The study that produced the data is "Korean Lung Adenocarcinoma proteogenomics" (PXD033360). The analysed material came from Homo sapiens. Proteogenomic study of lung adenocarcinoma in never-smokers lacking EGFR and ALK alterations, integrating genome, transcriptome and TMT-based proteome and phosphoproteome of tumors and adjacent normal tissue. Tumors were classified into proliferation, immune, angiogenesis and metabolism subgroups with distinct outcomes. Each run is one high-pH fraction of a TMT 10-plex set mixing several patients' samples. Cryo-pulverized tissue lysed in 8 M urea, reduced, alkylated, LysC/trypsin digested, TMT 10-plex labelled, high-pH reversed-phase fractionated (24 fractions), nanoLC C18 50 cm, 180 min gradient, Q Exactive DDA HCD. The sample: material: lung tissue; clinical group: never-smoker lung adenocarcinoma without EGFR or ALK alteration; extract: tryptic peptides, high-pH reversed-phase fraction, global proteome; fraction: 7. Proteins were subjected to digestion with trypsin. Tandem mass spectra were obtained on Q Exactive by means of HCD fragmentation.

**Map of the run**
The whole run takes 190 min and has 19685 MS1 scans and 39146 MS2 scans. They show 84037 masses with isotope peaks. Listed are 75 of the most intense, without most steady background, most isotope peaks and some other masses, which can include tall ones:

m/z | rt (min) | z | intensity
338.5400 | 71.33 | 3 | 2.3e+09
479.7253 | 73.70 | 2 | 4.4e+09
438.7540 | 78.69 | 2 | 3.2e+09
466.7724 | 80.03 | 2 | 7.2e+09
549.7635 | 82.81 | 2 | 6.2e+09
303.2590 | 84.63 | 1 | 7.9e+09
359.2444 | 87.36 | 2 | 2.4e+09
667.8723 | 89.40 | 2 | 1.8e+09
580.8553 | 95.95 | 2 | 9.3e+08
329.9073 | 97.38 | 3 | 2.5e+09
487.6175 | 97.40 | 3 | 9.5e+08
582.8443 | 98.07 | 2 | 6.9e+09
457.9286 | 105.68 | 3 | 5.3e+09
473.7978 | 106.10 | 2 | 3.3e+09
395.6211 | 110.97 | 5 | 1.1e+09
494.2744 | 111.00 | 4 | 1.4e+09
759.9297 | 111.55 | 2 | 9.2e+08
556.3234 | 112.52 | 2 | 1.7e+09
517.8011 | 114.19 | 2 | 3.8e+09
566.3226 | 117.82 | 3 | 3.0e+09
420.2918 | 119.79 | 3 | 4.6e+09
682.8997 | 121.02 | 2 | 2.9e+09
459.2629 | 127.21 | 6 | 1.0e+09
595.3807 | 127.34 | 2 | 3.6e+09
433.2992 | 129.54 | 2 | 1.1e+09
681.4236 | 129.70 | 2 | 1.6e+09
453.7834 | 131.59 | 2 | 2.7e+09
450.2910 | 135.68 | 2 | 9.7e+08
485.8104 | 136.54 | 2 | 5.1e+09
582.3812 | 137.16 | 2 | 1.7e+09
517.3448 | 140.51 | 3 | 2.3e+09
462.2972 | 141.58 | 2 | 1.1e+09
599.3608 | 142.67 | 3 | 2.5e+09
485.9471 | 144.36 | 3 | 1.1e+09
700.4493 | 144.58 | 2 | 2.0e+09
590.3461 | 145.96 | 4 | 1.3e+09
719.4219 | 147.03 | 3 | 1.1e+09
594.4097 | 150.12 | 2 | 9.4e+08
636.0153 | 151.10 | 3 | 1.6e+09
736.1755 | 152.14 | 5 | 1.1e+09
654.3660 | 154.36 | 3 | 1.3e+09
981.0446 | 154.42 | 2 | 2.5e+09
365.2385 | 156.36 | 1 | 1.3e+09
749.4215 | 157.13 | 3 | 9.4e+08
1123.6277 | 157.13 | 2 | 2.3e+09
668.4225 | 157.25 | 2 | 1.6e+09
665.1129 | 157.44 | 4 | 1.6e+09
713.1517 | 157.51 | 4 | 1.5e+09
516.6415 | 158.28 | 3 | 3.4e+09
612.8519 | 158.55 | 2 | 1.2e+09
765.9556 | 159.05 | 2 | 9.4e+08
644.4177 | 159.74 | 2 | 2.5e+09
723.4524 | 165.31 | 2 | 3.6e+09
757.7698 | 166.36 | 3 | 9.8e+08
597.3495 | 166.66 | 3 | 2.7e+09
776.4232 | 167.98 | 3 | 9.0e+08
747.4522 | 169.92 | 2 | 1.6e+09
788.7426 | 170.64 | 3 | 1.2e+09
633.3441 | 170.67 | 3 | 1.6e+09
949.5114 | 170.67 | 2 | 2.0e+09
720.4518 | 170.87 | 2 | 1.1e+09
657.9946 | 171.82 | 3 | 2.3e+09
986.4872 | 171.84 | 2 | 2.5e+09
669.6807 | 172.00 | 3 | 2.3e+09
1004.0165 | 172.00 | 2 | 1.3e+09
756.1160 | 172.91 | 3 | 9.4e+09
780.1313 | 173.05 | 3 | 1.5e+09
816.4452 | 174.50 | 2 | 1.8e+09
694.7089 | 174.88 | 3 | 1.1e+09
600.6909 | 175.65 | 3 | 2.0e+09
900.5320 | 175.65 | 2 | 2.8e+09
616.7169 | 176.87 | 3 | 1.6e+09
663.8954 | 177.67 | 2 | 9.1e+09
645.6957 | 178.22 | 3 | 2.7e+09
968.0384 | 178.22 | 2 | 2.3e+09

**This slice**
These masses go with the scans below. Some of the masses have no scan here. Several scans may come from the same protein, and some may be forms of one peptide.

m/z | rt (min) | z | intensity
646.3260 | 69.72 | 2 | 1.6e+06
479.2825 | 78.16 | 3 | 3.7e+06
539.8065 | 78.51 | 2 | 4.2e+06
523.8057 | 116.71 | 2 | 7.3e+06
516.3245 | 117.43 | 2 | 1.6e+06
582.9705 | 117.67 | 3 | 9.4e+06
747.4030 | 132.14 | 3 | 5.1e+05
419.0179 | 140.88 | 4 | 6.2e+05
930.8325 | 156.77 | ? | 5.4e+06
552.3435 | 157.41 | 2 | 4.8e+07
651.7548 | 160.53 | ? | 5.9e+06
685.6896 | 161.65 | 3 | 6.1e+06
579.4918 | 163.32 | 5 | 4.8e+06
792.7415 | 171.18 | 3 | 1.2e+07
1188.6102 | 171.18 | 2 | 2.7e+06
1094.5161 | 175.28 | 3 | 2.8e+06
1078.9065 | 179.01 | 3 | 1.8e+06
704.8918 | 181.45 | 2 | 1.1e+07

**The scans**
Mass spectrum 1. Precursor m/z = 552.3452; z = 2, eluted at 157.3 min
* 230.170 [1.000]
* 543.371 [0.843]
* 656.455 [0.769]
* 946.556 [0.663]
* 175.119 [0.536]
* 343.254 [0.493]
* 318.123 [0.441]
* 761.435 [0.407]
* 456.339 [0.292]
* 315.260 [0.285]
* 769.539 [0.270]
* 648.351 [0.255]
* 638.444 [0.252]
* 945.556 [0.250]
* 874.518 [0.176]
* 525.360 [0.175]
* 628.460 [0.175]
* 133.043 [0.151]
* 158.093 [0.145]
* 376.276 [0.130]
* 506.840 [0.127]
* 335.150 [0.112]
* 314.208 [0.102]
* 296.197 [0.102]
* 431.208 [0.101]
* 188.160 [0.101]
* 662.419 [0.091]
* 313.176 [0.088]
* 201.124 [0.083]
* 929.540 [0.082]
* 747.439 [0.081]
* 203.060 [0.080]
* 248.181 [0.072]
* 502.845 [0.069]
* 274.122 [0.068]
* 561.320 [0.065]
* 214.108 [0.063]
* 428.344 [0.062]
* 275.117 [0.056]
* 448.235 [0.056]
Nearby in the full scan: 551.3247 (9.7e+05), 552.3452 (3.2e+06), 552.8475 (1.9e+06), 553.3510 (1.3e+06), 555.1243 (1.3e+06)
Match: [TMT6plex]-LISLIC[Carbamidomethyl]R
Probability correct: 99%
Interpreted peaks:
ion	m/z
immonium C(cam)	133.043
y1-NH3+	158.093
y1+	175.119
internal IS	201.124
tag ion	230.170
internal IC[Carbamidomethyl]	274.122
internal ISL-H2O	296.197
internal ISL	314.208
a1+	315.260
y2-NH3+	318.123
y2+	335.150
b1+	343.254
a2+	428.344
y3-NH3+	431.208
y3+	448.235
b2+	456.339
b3-H2O+	525.360
b3+	543.371
y4+	561.320
a4+	628.460
b4-H2O+	638.444
y5+	648.351
b4+	656.455
y6+	761.435
b5+	769.539

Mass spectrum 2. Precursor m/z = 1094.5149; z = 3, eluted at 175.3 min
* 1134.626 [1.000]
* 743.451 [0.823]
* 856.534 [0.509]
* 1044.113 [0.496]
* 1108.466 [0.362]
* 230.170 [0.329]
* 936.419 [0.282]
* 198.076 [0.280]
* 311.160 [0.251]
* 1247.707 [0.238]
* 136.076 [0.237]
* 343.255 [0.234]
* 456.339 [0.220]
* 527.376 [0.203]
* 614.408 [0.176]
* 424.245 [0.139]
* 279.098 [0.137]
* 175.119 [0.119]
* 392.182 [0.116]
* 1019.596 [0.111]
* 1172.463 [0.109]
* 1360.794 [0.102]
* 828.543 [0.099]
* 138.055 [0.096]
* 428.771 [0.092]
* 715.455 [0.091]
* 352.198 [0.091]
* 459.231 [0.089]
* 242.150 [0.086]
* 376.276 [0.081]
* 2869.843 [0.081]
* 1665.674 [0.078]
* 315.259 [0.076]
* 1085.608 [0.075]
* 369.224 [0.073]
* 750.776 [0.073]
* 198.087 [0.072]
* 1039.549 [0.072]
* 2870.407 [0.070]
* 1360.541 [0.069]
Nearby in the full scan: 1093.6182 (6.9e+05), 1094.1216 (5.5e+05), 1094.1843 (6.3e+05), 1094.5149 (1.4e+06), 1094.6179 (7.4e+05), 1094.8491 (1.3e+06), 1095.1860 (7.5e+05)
Match: [TMT6plex]-LLASEIYDILQSSNM[Oxidation]ADGDSFNEM[Oxidation]NSR
Probability correct: 90%
Interpreted peaks:
ion	m/z
immonium Y	136.076
y1+	175.119
tag ion	230.170
internal LQ	242.150
internal YD	279.098
a1+	315.259
b1+	343.255
internal IYD	392.182
b2+	456.339
y4-CH4SO+	459.231
b3+	527.376
b4+	614.408
a5+	715.455
b5+	743.451
a6+	828.543
b6+	856.534
y8-CH4SO+	936.419
b7+	1019.596
y10-CH4SO+	1108.466
b8+	1134.626
y10+	1172.463
b9+	1247.707
b10+	1360.794

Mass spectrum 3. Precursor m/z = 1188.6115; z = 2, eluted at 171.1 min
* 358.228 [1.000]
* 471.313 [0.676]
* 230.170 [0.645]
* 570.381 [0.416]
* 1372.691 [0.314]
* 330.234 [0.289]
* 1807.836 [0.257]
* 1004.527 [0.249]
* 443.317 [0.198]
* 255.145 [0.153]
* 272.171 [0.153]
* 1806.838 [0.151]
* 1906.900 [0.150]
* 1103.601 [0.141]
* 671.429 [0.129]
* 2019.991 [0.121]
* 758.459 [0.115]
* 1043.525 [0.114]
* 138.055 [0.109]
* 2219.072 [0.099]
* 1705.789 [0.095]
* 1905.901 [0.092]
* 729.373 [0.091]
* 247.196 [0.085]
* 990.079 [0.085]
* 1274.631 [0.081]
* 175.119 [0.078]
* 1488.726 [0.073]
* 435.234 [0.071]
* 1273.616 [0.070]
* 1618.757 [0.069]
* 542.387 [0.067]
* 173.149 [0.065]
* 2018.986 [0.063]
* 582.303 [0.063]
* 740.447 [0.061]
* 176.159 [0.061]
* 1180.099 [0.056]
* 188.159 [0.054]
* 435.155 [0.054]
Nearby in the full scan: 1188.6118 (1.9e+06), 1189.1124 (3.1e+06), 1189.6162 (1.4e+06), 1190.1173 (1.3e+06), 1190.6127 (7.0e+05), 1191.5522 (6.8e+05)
Match: [TMT6plex]-QLVTSMDVTETNVFFYPR
Probability correct: 99%
Interpreted peaks:
ion	m/z
y1+	175.119
tag ion	230.170
y2-NH3+	255.145
y2+	272.171
a1+	330.234
b1+	358.228
internal TSMD	435.155
y3+	435.234
a2+	443.317
b2+	471.313
a3+	542.387
b3+	570.381
y4+	582.303
b4+	671.429
y5+	729.373
b5-H2O+	740.447
b5+	758.459
b7+	1004.527
y8+	1043.525
b8+	1103.601
parent-NH3++	1180.099
y10+	1273.616
y10+ isotope	1274.631
y11+	1372.691
y13+	1618.757
y14+	1705.789
y15+	1806.838
y15+ isotope	1807.836
y16+	1905.901
y16+ isotope	1906.900
y17+	2018.986
y17+ isotope	2019.991

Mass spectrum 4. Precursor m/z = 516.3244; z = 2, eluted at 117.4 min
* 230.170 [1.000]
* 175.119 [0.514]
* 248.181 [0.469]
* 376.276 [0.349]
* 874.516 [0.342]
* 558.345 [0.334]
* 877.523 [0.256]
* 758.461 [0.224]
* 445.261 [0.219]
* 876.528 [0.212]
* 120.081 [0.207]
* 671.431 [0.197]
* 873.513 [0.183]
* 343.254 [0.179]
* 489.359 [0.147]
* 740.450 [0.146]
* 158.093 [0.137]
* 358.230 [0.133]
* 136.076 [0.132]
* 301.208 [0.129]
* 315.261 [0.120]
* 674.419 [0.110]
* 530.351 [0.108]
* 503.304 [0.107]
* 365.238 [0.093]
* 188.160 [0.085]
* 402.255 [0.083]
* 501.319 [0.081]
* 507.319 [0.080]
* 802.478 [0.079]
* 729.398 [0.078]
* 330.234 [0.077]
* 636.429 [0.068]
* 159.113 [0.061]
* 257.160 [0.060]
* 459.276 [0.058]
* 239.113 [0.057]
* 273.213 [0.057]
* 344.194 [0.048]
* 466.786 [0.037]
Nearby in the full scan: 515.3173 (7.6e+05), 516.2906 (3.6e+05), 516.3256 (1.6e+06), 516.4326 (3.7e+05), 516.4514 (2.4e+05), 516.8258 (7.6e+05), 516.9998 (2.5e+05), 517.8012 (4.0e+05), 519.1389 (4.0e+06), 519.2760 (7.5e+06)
Match: [TMT6plex]-QSILSVR
Probability correct: 99%
Interpreted peaks:
ion	m/z
y1-NH3+	158.093
y1+	175.119
tag ion	230.170
y2-NH3+	257.160
a1+	330.234
y3-NH3+	344.194
b1+	358.230
b2+	445.261
parent-H2O++	507.319
a3+	530.351
b3+	558.345
b4+	671.431
y6+	674.419
b5-H2O+	740.450
b5+	758.461

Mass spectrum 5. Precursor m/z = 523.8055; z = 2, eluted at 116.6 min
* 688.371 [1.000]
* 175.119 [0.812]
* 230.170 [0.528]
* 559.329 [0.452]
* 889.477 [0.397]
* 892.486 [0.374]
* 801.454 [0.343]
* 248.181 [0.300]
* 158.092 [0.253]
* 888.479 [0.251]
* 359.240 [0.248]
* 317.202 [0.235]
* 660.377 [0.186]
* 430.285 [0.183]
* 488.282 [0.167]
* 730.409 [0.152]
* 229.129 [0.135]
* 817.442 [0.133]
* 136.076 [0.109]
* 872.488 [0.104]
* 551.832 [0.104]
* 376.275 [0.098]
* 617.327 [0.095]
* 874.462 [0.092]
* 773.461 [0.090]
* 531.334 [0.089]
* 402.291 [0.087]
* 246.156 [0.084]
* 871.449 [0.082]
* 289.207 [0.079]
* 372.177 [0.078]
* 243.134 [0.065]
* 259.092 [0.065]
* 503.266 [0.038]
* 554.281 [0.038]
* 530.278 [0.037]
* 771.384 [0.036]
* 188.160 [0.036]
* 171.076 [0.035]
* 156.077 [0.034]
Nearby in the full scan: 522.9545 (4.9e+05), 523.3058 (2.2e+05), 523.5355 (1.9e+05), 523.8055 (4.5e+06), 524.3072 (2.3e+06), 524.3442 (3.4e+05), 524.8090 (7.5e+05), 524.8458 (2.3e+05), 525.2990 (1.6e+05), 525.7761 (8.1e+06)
Match: [TMT6plex]-SIEELAR
Probability correct: 99%
Interpreted peaks:
ion	m/z
y1-NH3+	158.092
y1+	175.119
y2-NH3+	229.129
tag ion	230.170
internal IE	243.134
y2+	246.156
internal EE	259.092
a1+	289.207
b1+	317.202
y3+	359.240
internal IEE	372.177
a2+	402.291
b2+	430.285
y4+	488.282
a3+	531.334
b3+	559.329
y5+	617.327
a4+	660.377
b4+	688.371
y6+	730.409
a5+	773.461
b5+	801.454
b6+	872.488

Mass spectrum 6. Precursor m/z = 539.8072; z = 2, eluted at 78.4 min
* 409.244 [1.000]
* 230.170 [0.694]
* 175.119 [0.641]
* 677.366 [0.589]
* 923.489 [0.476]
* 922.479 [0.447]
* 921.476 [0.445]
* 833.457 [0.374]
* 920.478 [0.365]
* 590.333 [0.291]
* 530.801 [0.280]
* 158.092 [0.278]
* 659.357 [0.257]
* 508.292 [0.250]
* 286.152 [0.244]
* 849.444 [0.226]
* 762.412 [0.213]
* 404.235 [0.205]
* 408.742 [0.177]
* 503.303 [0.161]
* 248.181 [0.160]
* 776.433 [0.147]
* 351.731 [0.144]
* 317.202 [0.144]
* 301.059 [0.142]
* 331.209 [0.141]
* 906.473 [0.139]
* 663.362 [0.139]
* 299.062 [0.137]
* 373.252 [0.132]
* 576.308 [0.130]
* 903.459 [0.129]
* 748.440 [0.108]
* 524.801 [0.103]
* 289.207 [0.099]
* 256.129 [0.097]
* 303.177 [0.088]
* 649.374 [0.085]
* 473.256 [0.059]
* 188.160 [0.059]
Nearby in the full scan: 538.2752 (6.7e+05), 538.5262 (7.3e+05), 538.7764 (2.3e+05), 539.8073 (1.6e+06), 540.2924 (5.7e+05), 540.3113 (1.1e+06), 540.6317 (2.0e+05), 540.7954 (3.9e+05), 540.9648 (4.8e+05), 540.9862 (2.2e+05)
Match: [TMT6plex]-SSVSSVGAR
Probability correct: 99%
Interpreted peaks:
ion	m/z
y1-NH3+	158.092
y1+	175.119
tag ion	230.170
y3-NH3+	286.152
a1+	289.207
y3+	303.177
b1+	317.202
b2+	404.235
b3+	503.303
parent-H2O++	530.801
y6+	576.308
b4+	590.333
a5+	649.374
b5-H2O+	659.357
b5+	677.366
a6+	748.440
y8+	762.412
b6+	776.433
b7+	833.457

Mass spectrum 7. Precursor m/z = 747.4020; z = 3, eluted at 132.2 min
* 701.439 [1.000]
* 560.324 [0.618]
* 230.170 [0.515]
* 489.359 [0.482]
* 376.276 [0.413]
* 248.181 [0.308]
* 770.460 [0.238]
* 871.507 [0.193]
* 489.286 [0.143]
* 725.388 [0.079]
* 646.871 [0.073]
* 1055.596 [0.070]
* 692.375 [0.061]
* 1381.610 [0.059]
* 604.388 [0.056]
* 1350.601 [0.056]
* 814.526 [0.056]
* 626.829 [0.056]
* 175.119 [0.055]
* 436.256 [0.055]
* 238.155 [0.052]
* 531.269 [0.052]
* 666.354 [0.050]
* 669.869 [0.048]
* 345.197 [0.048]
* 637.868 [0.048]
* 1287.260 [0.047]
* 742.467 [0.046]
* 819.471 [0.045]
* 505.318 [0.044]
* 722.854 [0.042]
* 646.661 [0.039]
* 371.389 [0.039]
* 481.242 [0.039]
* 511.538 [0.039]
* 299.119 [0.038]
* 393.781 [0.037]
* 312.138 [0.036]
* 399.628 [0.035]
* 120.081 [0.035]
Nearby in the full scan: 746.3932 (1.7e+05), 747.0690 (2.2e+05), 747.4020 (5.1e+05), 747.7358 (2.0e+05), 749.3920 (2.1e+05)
Match: [TMT6plex]-STAAPLTM[Oxidation]TM[Oxidation]C[Carbamidomethyl]LPDLK[TMT6plex]
Probability correct: 90%
Interpreted peaks:
ion	m/z
tag ion	230.170
y1+	376.276
b3+	489.286
y2+	489.359
b4+	560.324
y3+	604.388
y4+	701.439
a6+	742.467
b6+	770.460
y5+	814.526
b7+	871.507
b9-CH4SO+	1055.596

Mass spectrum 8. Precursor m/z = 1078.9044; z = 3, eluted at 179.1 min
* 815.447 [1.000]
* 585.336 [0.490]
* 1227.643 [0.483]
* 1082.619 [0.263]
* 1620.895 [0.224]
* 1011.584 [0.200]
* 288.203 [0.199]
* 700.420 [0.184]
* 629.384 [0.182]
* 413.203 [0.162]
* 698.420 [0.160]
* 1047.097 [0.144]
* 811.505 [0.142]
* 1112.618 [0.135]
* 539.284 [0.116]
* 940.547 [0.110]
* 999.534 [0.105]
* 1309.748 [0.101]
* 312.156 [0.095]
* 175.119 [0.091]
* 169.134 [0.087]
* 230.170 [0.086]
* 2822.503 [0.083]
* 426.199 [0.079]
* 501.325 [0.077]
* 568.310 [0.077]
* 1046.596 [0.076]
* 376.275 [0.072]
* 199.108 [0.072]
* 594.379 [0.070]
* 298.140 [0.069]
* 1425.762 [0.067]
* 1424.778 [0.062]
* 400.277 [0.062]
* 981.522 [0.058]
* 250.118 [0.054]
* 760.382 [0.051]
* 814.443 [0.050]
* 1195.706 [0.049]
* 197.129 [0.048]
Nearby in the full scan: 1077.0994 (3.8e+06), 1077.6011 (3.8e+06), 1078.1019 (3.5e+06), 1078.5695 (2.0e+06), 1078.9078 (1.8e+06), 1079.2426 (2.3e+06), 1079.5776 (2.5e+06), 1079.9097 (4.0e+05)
Match: [TMT6plex]-GLTQADPSLDPTSTPVDNLAAEILPAELR at M+1
Probability correct: 99%
Interpreted peaks:
ion	m/z
internal PV-CO	169.134
y1+	175.119
internal PV	197.129
internal PT	199.108
tag ion	230.170
y2+	288.203
internal PAE	298.140
internal PVD	312.156
b2+	400.277
internal DPSL	413.203
internal PVDN	426.199
b3+	501.325
internal PVDNL	539.284
y5-NH3+	568.310
y5+	585.336
b4+	629.384
y6+	698.420
b5+	700.420
y7+	811.505
b6+	815.447
y8+	940.547
b8-H2O+	981.522
b8+	999.534
y9+	1011.584
y10+	1082.619
b9+	1112.618
y11+	1195.706
b10+	1227.643
y12+	1309.748
y13+	1424.778
y15+	1620.895

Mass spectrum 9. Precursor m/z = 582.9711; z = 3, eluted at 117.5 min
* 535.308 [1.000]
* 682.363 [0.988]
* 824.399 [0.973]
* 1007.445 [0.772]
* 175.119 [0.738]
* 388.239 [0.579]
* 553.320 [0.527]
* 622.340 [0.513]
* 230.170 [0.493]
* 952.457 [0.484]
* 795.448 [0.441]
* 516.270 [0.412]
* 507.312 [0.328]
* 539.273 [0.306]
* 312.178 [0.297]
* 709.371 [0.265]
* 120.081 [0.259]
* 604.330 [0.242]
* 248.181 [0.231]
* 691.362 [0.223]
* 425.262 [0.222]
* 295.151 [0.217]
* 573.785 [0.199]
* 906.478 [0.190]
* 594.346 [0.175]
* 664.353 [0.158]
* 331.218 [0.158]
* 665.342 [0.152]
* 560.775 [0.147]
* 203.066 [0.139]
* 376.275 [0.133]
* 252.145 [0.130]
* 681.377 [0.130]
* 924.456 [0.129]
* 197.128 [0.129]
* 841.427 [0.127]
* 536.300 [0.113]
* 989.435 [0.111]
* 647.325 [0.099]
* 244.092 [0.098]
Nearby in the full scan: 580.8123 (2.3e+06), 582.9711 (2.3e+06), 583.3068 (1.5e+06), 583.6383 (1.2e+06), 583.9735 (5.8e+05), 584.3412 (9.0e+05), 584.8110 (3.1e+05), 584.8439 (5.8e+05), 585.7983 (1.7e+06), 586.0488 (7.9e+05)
Match: [TMT6plex]-TGFSSDQIEQLHR
Probability correct: 99%
Interpreted peaks:
ion	m/z
immonium F	120.081
y1+	175.119
internal SD	203.066
tag ion	230.170
internal DQ	244.092
y2-NH3+	295.151
y2+	312.178
b1+	331.218
b2+	388.239
y3+	425.262
a3+	507.312
b3+	535.308
y4+	553.320
a4+	594.346
b4-H2O+	604.330
b4+	622.340
y5-H2O+	664.353
y5-NH3+	665.342
a5+	681.377
y5+	682.363
b5-H2O+	691.362
b5+	709.371
y6+	795.448
b6+	824.399
y7-NH3+	906.478
a7+	924.456
b7+	952.457

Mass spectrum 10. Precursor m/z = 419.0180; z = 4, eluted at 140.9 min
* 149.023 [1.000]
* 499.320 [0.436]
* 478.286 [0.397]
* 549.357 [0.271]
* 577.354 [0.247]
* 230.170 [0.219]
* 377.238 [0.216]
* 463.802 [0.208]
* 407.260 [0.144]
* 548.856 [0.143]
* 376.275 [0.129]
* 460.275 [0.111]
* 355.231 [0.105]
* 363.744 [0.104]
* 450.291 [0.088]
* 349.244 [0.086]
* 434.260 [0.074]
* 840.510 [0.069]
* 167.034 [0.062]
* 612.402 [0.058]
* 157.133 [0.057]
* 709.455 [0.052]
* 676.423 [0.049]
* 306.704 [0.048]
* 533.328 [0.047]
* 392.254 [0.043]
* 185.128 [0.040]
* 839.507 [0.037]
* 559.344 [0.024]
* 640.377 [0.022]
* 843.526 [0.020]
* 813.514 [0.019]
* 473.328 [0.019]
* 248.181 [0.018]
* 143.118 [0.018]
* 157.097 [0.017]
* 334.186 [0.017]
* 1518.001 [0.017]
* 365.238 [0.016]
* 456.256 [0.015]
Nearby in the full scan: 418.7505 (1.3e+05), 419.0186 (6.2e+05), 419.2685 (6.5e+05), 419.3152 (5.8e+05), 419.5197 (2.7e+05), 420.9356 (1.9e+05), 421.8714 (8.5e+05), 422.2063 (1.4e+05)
Match: [TMT6plex]-FTVVAISPPRK[TMT6plex]
Probability correct: 99%
Interpreted peaks:
ion	m/z
internal AI-CO	157.133
internal AI	185.128
tag ion	230.170
y3-NH3++	306.704
a1+	349.244
y4-NH3++	355.231
y4++	363.744
y1+	376.275
b1+	377.238
y5++	407.260
a2+	450.291
b2-H2O+	460.275
y6++	463.802
b2+	478.286
y7++	499.320
y8++	548.856
a3+	549.357
b3-H2O+	559.344
b3+	577.354
y3-NH3+	612.402
b4+	676.423
y4-NH3+	709.455
y5+	813.514

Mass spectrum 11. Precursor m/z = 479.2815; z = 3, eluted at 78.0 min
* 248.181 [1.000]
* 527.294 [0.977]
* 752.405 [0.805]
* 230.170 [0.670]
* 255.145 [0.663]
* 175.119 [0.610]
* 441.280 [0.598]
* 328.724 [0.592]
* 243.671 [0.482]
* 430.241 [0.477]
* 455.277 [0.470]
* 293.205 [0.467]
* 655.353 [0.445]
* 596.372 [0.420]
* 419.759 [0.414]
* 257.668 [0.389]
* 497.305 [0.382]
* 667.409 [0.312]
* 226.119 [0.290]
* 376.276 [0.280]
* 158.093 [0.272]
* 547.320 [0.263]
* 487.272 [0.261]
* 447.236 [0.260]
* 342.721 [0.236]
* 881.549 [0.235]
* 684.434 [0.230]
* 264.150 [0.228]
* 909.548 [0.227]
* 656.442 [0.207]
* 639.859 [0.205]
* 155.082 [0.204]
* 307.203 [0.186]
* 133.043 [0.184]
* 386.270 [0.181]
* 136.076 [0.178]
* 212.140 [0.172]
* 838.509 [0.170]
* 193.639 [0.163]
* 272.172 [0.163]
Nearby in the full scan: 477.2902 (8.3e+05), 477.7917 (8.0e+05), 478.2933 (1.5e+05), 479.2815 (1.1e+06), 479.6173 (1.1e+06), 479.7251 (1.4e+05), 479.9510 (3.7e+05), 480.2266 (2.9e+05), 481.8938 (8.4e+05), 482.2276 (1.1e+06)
Match: [TMT6plex]-RQVAPGAPSAPR
Probability correct: 99%
Interpreted peaks:
ion	m/z
internal PG	155.082
y1-NH3+	158.093
y1+	175.119
b1++	193.639
internal APG	226.119
tag ion	230.170
y2-NH3+	255.145
b2++	257.668
y5++	264.150
y2+	272.172
b3++	307.203
b4++	342.721
b1+	386.270
b6++	419.759
y4+	430.241
b7++	455.277
b2-NH3+	497.305
y5+	527.294
b9++	547.320
b3-NH3+	596.372
y7+	655.353
a4+	656.442
b4-NH3+	667.409
b4+	684.434
y8+	752.405
b6+	838.509
a7+	881.549
b7+	909.548

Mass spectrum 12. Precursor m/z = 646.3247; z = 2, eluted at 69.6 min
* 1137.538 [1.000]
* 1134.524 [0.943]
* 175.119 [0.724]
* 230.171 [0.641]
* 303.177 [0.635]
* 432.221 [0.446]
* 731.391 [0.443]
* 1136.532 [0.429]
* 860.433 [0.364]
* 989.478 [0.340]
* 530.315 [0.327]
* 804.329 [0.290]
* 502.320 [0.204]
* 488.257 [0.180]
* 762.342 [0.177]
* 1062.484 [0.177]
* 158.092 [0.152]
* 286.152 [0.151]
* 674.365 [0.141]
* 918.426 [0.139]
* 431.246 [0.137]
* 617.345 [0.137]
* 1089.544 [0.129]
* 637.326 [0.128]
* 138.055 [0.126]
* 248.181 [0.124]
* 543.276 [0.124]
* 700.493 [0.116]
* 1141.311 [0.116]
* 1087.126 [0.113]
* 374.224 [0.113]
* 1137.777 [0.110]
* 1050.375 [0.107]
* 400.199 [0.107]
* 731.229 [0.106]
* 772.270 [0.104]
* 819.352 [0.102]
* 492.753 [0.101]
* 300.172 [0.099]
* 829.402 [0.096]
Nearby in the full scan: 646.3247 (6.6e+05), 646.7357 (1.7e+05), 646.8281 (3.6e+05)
Match: [TMT6plex]-GSGVSGGEEGAR
Probability correct: 99%
Interpreted peaks:
ion	m/z
y1-NH3+	158.092
y1+	175.119
tag ion	230.171
y3-NH3+	286.152
y3+	303.177
b2+	374.224
b3+	431.246
y4+	432.221
a4+	502.320
b4+	530.315
b5+	617.345
parent-H2O++	637.326
b6+	674.365
b7+	731.391
y8+	762.342
b8+	860.433
y10+	918.426
b9+	989.478

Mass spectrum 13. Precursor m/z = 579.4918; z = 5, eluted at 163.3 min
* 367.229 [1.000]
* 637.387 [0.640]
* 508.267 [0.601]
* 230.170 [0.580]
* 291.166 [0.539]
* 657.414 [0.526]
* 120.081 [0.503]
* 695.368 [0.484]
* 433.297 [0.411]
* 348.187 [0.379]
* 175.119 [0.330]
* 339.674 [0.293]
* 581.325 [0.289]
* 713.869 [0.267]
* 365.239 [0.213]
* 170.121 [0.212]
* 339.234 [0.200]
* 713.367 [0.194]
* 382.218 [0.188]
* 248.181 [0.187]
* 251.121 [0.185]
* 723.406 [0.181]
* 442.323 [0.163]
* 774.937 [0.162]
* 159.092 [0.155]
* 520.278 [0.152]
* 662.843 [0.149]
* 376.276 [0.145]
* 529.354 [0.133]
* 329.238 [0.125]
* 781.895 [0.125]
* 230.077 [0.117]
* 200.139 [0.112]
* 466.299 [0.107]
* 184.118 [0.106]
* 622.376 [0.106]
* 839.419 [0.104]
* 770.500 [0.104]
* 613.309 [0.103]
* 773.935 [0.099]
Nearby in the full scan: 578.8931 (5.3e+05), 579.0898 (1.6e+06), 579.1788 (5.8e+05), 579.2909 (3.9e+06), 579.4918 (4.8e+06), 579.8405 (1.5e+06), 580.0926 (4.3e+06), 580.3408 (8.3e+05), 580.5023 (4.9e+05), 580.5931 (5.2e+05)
Match: [TMT6plex]-HVDNIMFENHTVADRFLDFWR at M+2
Probability correct: 95%
Interpreted peaks:
ion	m/z
immonium F	120.081
immonium W	159.092
y1+	175.119
b1++	184.118
internal DN	230.077
tag ion	230.170
b3++	291.166
a1+	339.234
b4-NH3++	339.674
b4++	348.187
b1+	367.229
b2+	466.299
y3+	508.267
y7++	520.278
b3+	581.325
y9++	613.309
y10++	662.843
b4+	695.368
y11++	713.367
y11++ isotope	713.869
y12++	781.895

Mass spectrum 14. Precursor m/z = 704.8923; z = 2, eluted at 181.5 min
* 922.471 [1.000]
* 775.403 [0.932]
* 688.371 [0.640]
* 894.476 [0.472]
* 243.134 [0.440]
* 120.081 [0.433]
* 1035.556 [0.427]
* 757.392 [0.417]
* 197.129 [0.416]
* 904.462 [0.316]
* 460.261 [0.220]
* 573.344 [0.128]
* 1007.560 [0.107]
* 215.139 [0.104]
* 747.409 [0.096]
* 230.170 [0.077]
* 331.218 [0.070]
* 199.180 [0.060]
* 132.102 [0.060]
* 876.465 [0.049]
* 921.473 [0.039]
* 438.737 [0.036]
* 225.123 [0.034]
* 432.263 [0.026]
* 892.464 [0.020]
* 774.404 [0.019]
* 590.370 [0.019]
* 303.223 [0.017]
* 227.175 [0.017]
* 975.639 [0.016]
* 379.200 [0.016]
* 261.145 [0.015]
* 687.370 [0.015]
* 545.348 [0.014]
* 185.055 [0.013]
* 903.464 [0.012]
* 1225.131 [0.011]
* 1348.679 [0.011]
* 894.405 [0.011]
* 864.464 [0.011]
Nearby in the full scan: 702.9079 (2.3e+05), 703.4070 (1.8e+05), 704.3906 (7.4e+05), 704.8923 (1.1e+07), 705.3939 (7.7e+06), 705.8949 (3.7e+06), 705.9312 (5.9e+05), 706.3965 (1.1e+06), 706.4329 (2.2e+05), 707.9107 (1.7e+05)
Match: [TMT6plex]-TELDSFLIEI
Probability correct: 99%
Interpreted peaks:
ion	m/z
immonium F	120.081
y1+	132.102
internal LI-CO	199.180
internal LI	227.175
tag ion	230.170
y2-H2O+	243.134
y2+	261.145
a1+	303.223
b1+	331.218
a2+	432.263
b2+	460.261
a3+	545.348
b3+	573.344
b4+	688.371
a5+	747.409
b5-H2O+	757.392
b5+	775.403
a6+	894.476
b6-H2O+	904.462
b6+	922.471
a7+	1007.560
b7+	1035.556

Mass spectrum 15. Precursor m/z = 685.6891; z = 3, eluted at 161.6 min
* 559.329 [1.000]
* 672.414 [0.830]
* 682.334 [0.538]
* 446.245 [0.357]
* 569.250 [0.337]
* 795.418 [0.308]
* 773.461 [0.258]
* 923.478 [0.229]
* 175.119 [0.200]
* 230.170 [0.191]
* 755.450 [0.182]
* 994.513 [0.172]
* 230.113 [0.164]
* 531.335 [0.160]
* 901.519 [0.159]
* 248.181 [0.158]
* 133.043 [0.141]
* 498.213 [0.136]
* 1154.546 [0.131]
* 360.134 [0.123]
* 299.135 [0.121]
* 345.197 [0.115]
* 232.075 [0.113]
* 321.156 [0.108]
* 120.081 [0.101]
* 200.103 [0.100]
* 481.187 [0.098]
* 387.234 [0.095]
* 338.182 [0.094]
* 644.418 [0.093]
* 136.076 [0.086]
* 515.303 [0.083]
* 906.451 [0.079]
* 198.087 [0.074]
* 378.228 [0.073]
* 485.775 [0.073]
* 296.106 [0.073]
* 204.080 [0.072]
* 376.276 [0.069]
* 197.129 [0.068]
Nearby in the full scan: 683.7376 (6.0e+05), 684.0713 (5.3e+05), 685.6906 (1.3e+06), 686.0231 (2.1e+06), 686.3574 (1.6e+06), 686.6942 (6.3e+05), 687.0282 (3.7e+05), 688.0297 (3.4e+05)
Match: [TMT6plex]-DTLITQC[Carbamidomethyl]AQILAC[Carbamidomethyl]YR
Probability correct: 99%
Interpreted peaks:
ion	m/z
immonium C(cam)	133.043
immonium Y	136.076
y1+	175.119
internal AQ	200.103
internal C[Carbamidomethyl]A-CO	204.080
internal TQ	230.113
tag ion	230.170
internal C[Carbamidomethyl]A	232.075
y2-NH3+	321.156
y2+	338.182
b1+	345.197
internal QC[Carbamidomethyl]A	360.134
b2+	446.245
y3-NH3+	481.187
y3+	498.213
a3+	531.335
b3+	559.329
y4+	569.250
a4+	644.418
b4+	672.414
y5+	682.334
b5-H2O+	755.450
b5+	773.461
y6+	795.418
b6+	901.519
y7-NH3+	906.451
y7+	923.478
y8+	994.513
y9+	1154.546

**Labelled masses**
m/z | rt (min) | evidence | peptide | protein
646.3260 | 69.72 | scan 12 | [TMT6plex]-GSGVSGGEEGAR | PGD
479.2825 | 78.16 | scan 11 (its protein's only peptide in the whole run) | [TMT6plex]-RQVAPGAPSAPR | LSM14A (rests on one peptide)
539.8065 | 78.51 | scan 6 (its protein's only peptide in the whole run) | [TMT6plex]-SSVSSVGAR | FRMD8 (or a close relative) (rests on one peptide)
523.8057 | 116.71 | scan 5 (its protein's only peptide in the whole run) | [TMT6plex]-SIEELAR | VPS37A (rests on one peptide)
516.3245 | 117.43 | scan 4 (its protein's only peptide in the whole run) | [TMT6plex]-QSILSVR | MAPKAP1 (rests on one peptide)
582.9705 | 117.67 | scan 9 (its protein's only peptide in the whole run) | [TMT6plex]-TGFSSDQIEQLHR | TESC (rests on one peptide)
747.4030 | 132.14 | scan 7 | [TMT6plex]-STAAPLTM[Oxidation]TM[Oxidation]C[Carbamidomethyl]LPDLK[TMT6plex] | POFUT1
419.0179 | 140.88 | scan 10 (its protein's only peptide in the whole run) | [TMT6plex]-FTVVAISPPRK[TMT6plex] | MGAT2 (rests on one peptide)
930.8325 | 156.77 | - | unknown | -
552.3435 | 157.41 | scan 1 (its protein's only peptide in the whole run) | [TMT6plex]-LISLIC[Carbamidomethyl]R | PODXL (rests on one peptide)
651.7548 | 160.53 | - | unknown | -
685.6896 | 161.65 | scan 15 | [TMT6plex]-DTLITQC[Carbamidomethyl]AQILAC[Carbamidomethyl]YR | SEC24C
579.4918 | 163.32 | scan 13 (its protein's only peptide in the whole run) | [TMT6plex]-HVDNIMFENHTVADRFLDFWR at M+2 | NPLOC4 (rests on one peptide)
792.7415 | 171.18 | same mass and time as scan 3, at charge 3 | [TMT6plex]-QLVTSMDVTETNVFFYPR | SEC24C
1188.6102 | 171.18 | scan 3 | [TMT6plex]-QLVTSMDVTETNVFFYPR | SEC24C
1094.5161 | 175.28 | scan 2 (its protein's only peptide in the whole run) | [TMT6plex]-LLASEIYDILQSSNM[Oxidation]ADGDSFNEM[Oxidation]NSR | ARMC1 (rests on one peptide)
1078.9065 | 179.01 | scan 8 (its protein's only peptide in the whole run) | [TMT6plex]-GLTQADPSLDPTSTPVDNLAAEILPAELR at M+1 | HOOK2 (rests on one peptide)
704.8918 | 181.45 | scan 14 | [TMT6plex]-TELDSFLIEI | PGD

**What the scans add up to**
- Scans 3 and 15: 2 peptides of Protein transport protein Sec24C (SEC24C, P53992). These scans cover residues 869-883 and 933-950 of its 1094 residues.
- Scans 12 and 14: 2 peptides of 6-phosphogluconate dehydrogenase, decarboxylating (PGD, P52209). These scans cover residues 125-136 and 226-235 of its 483 residues.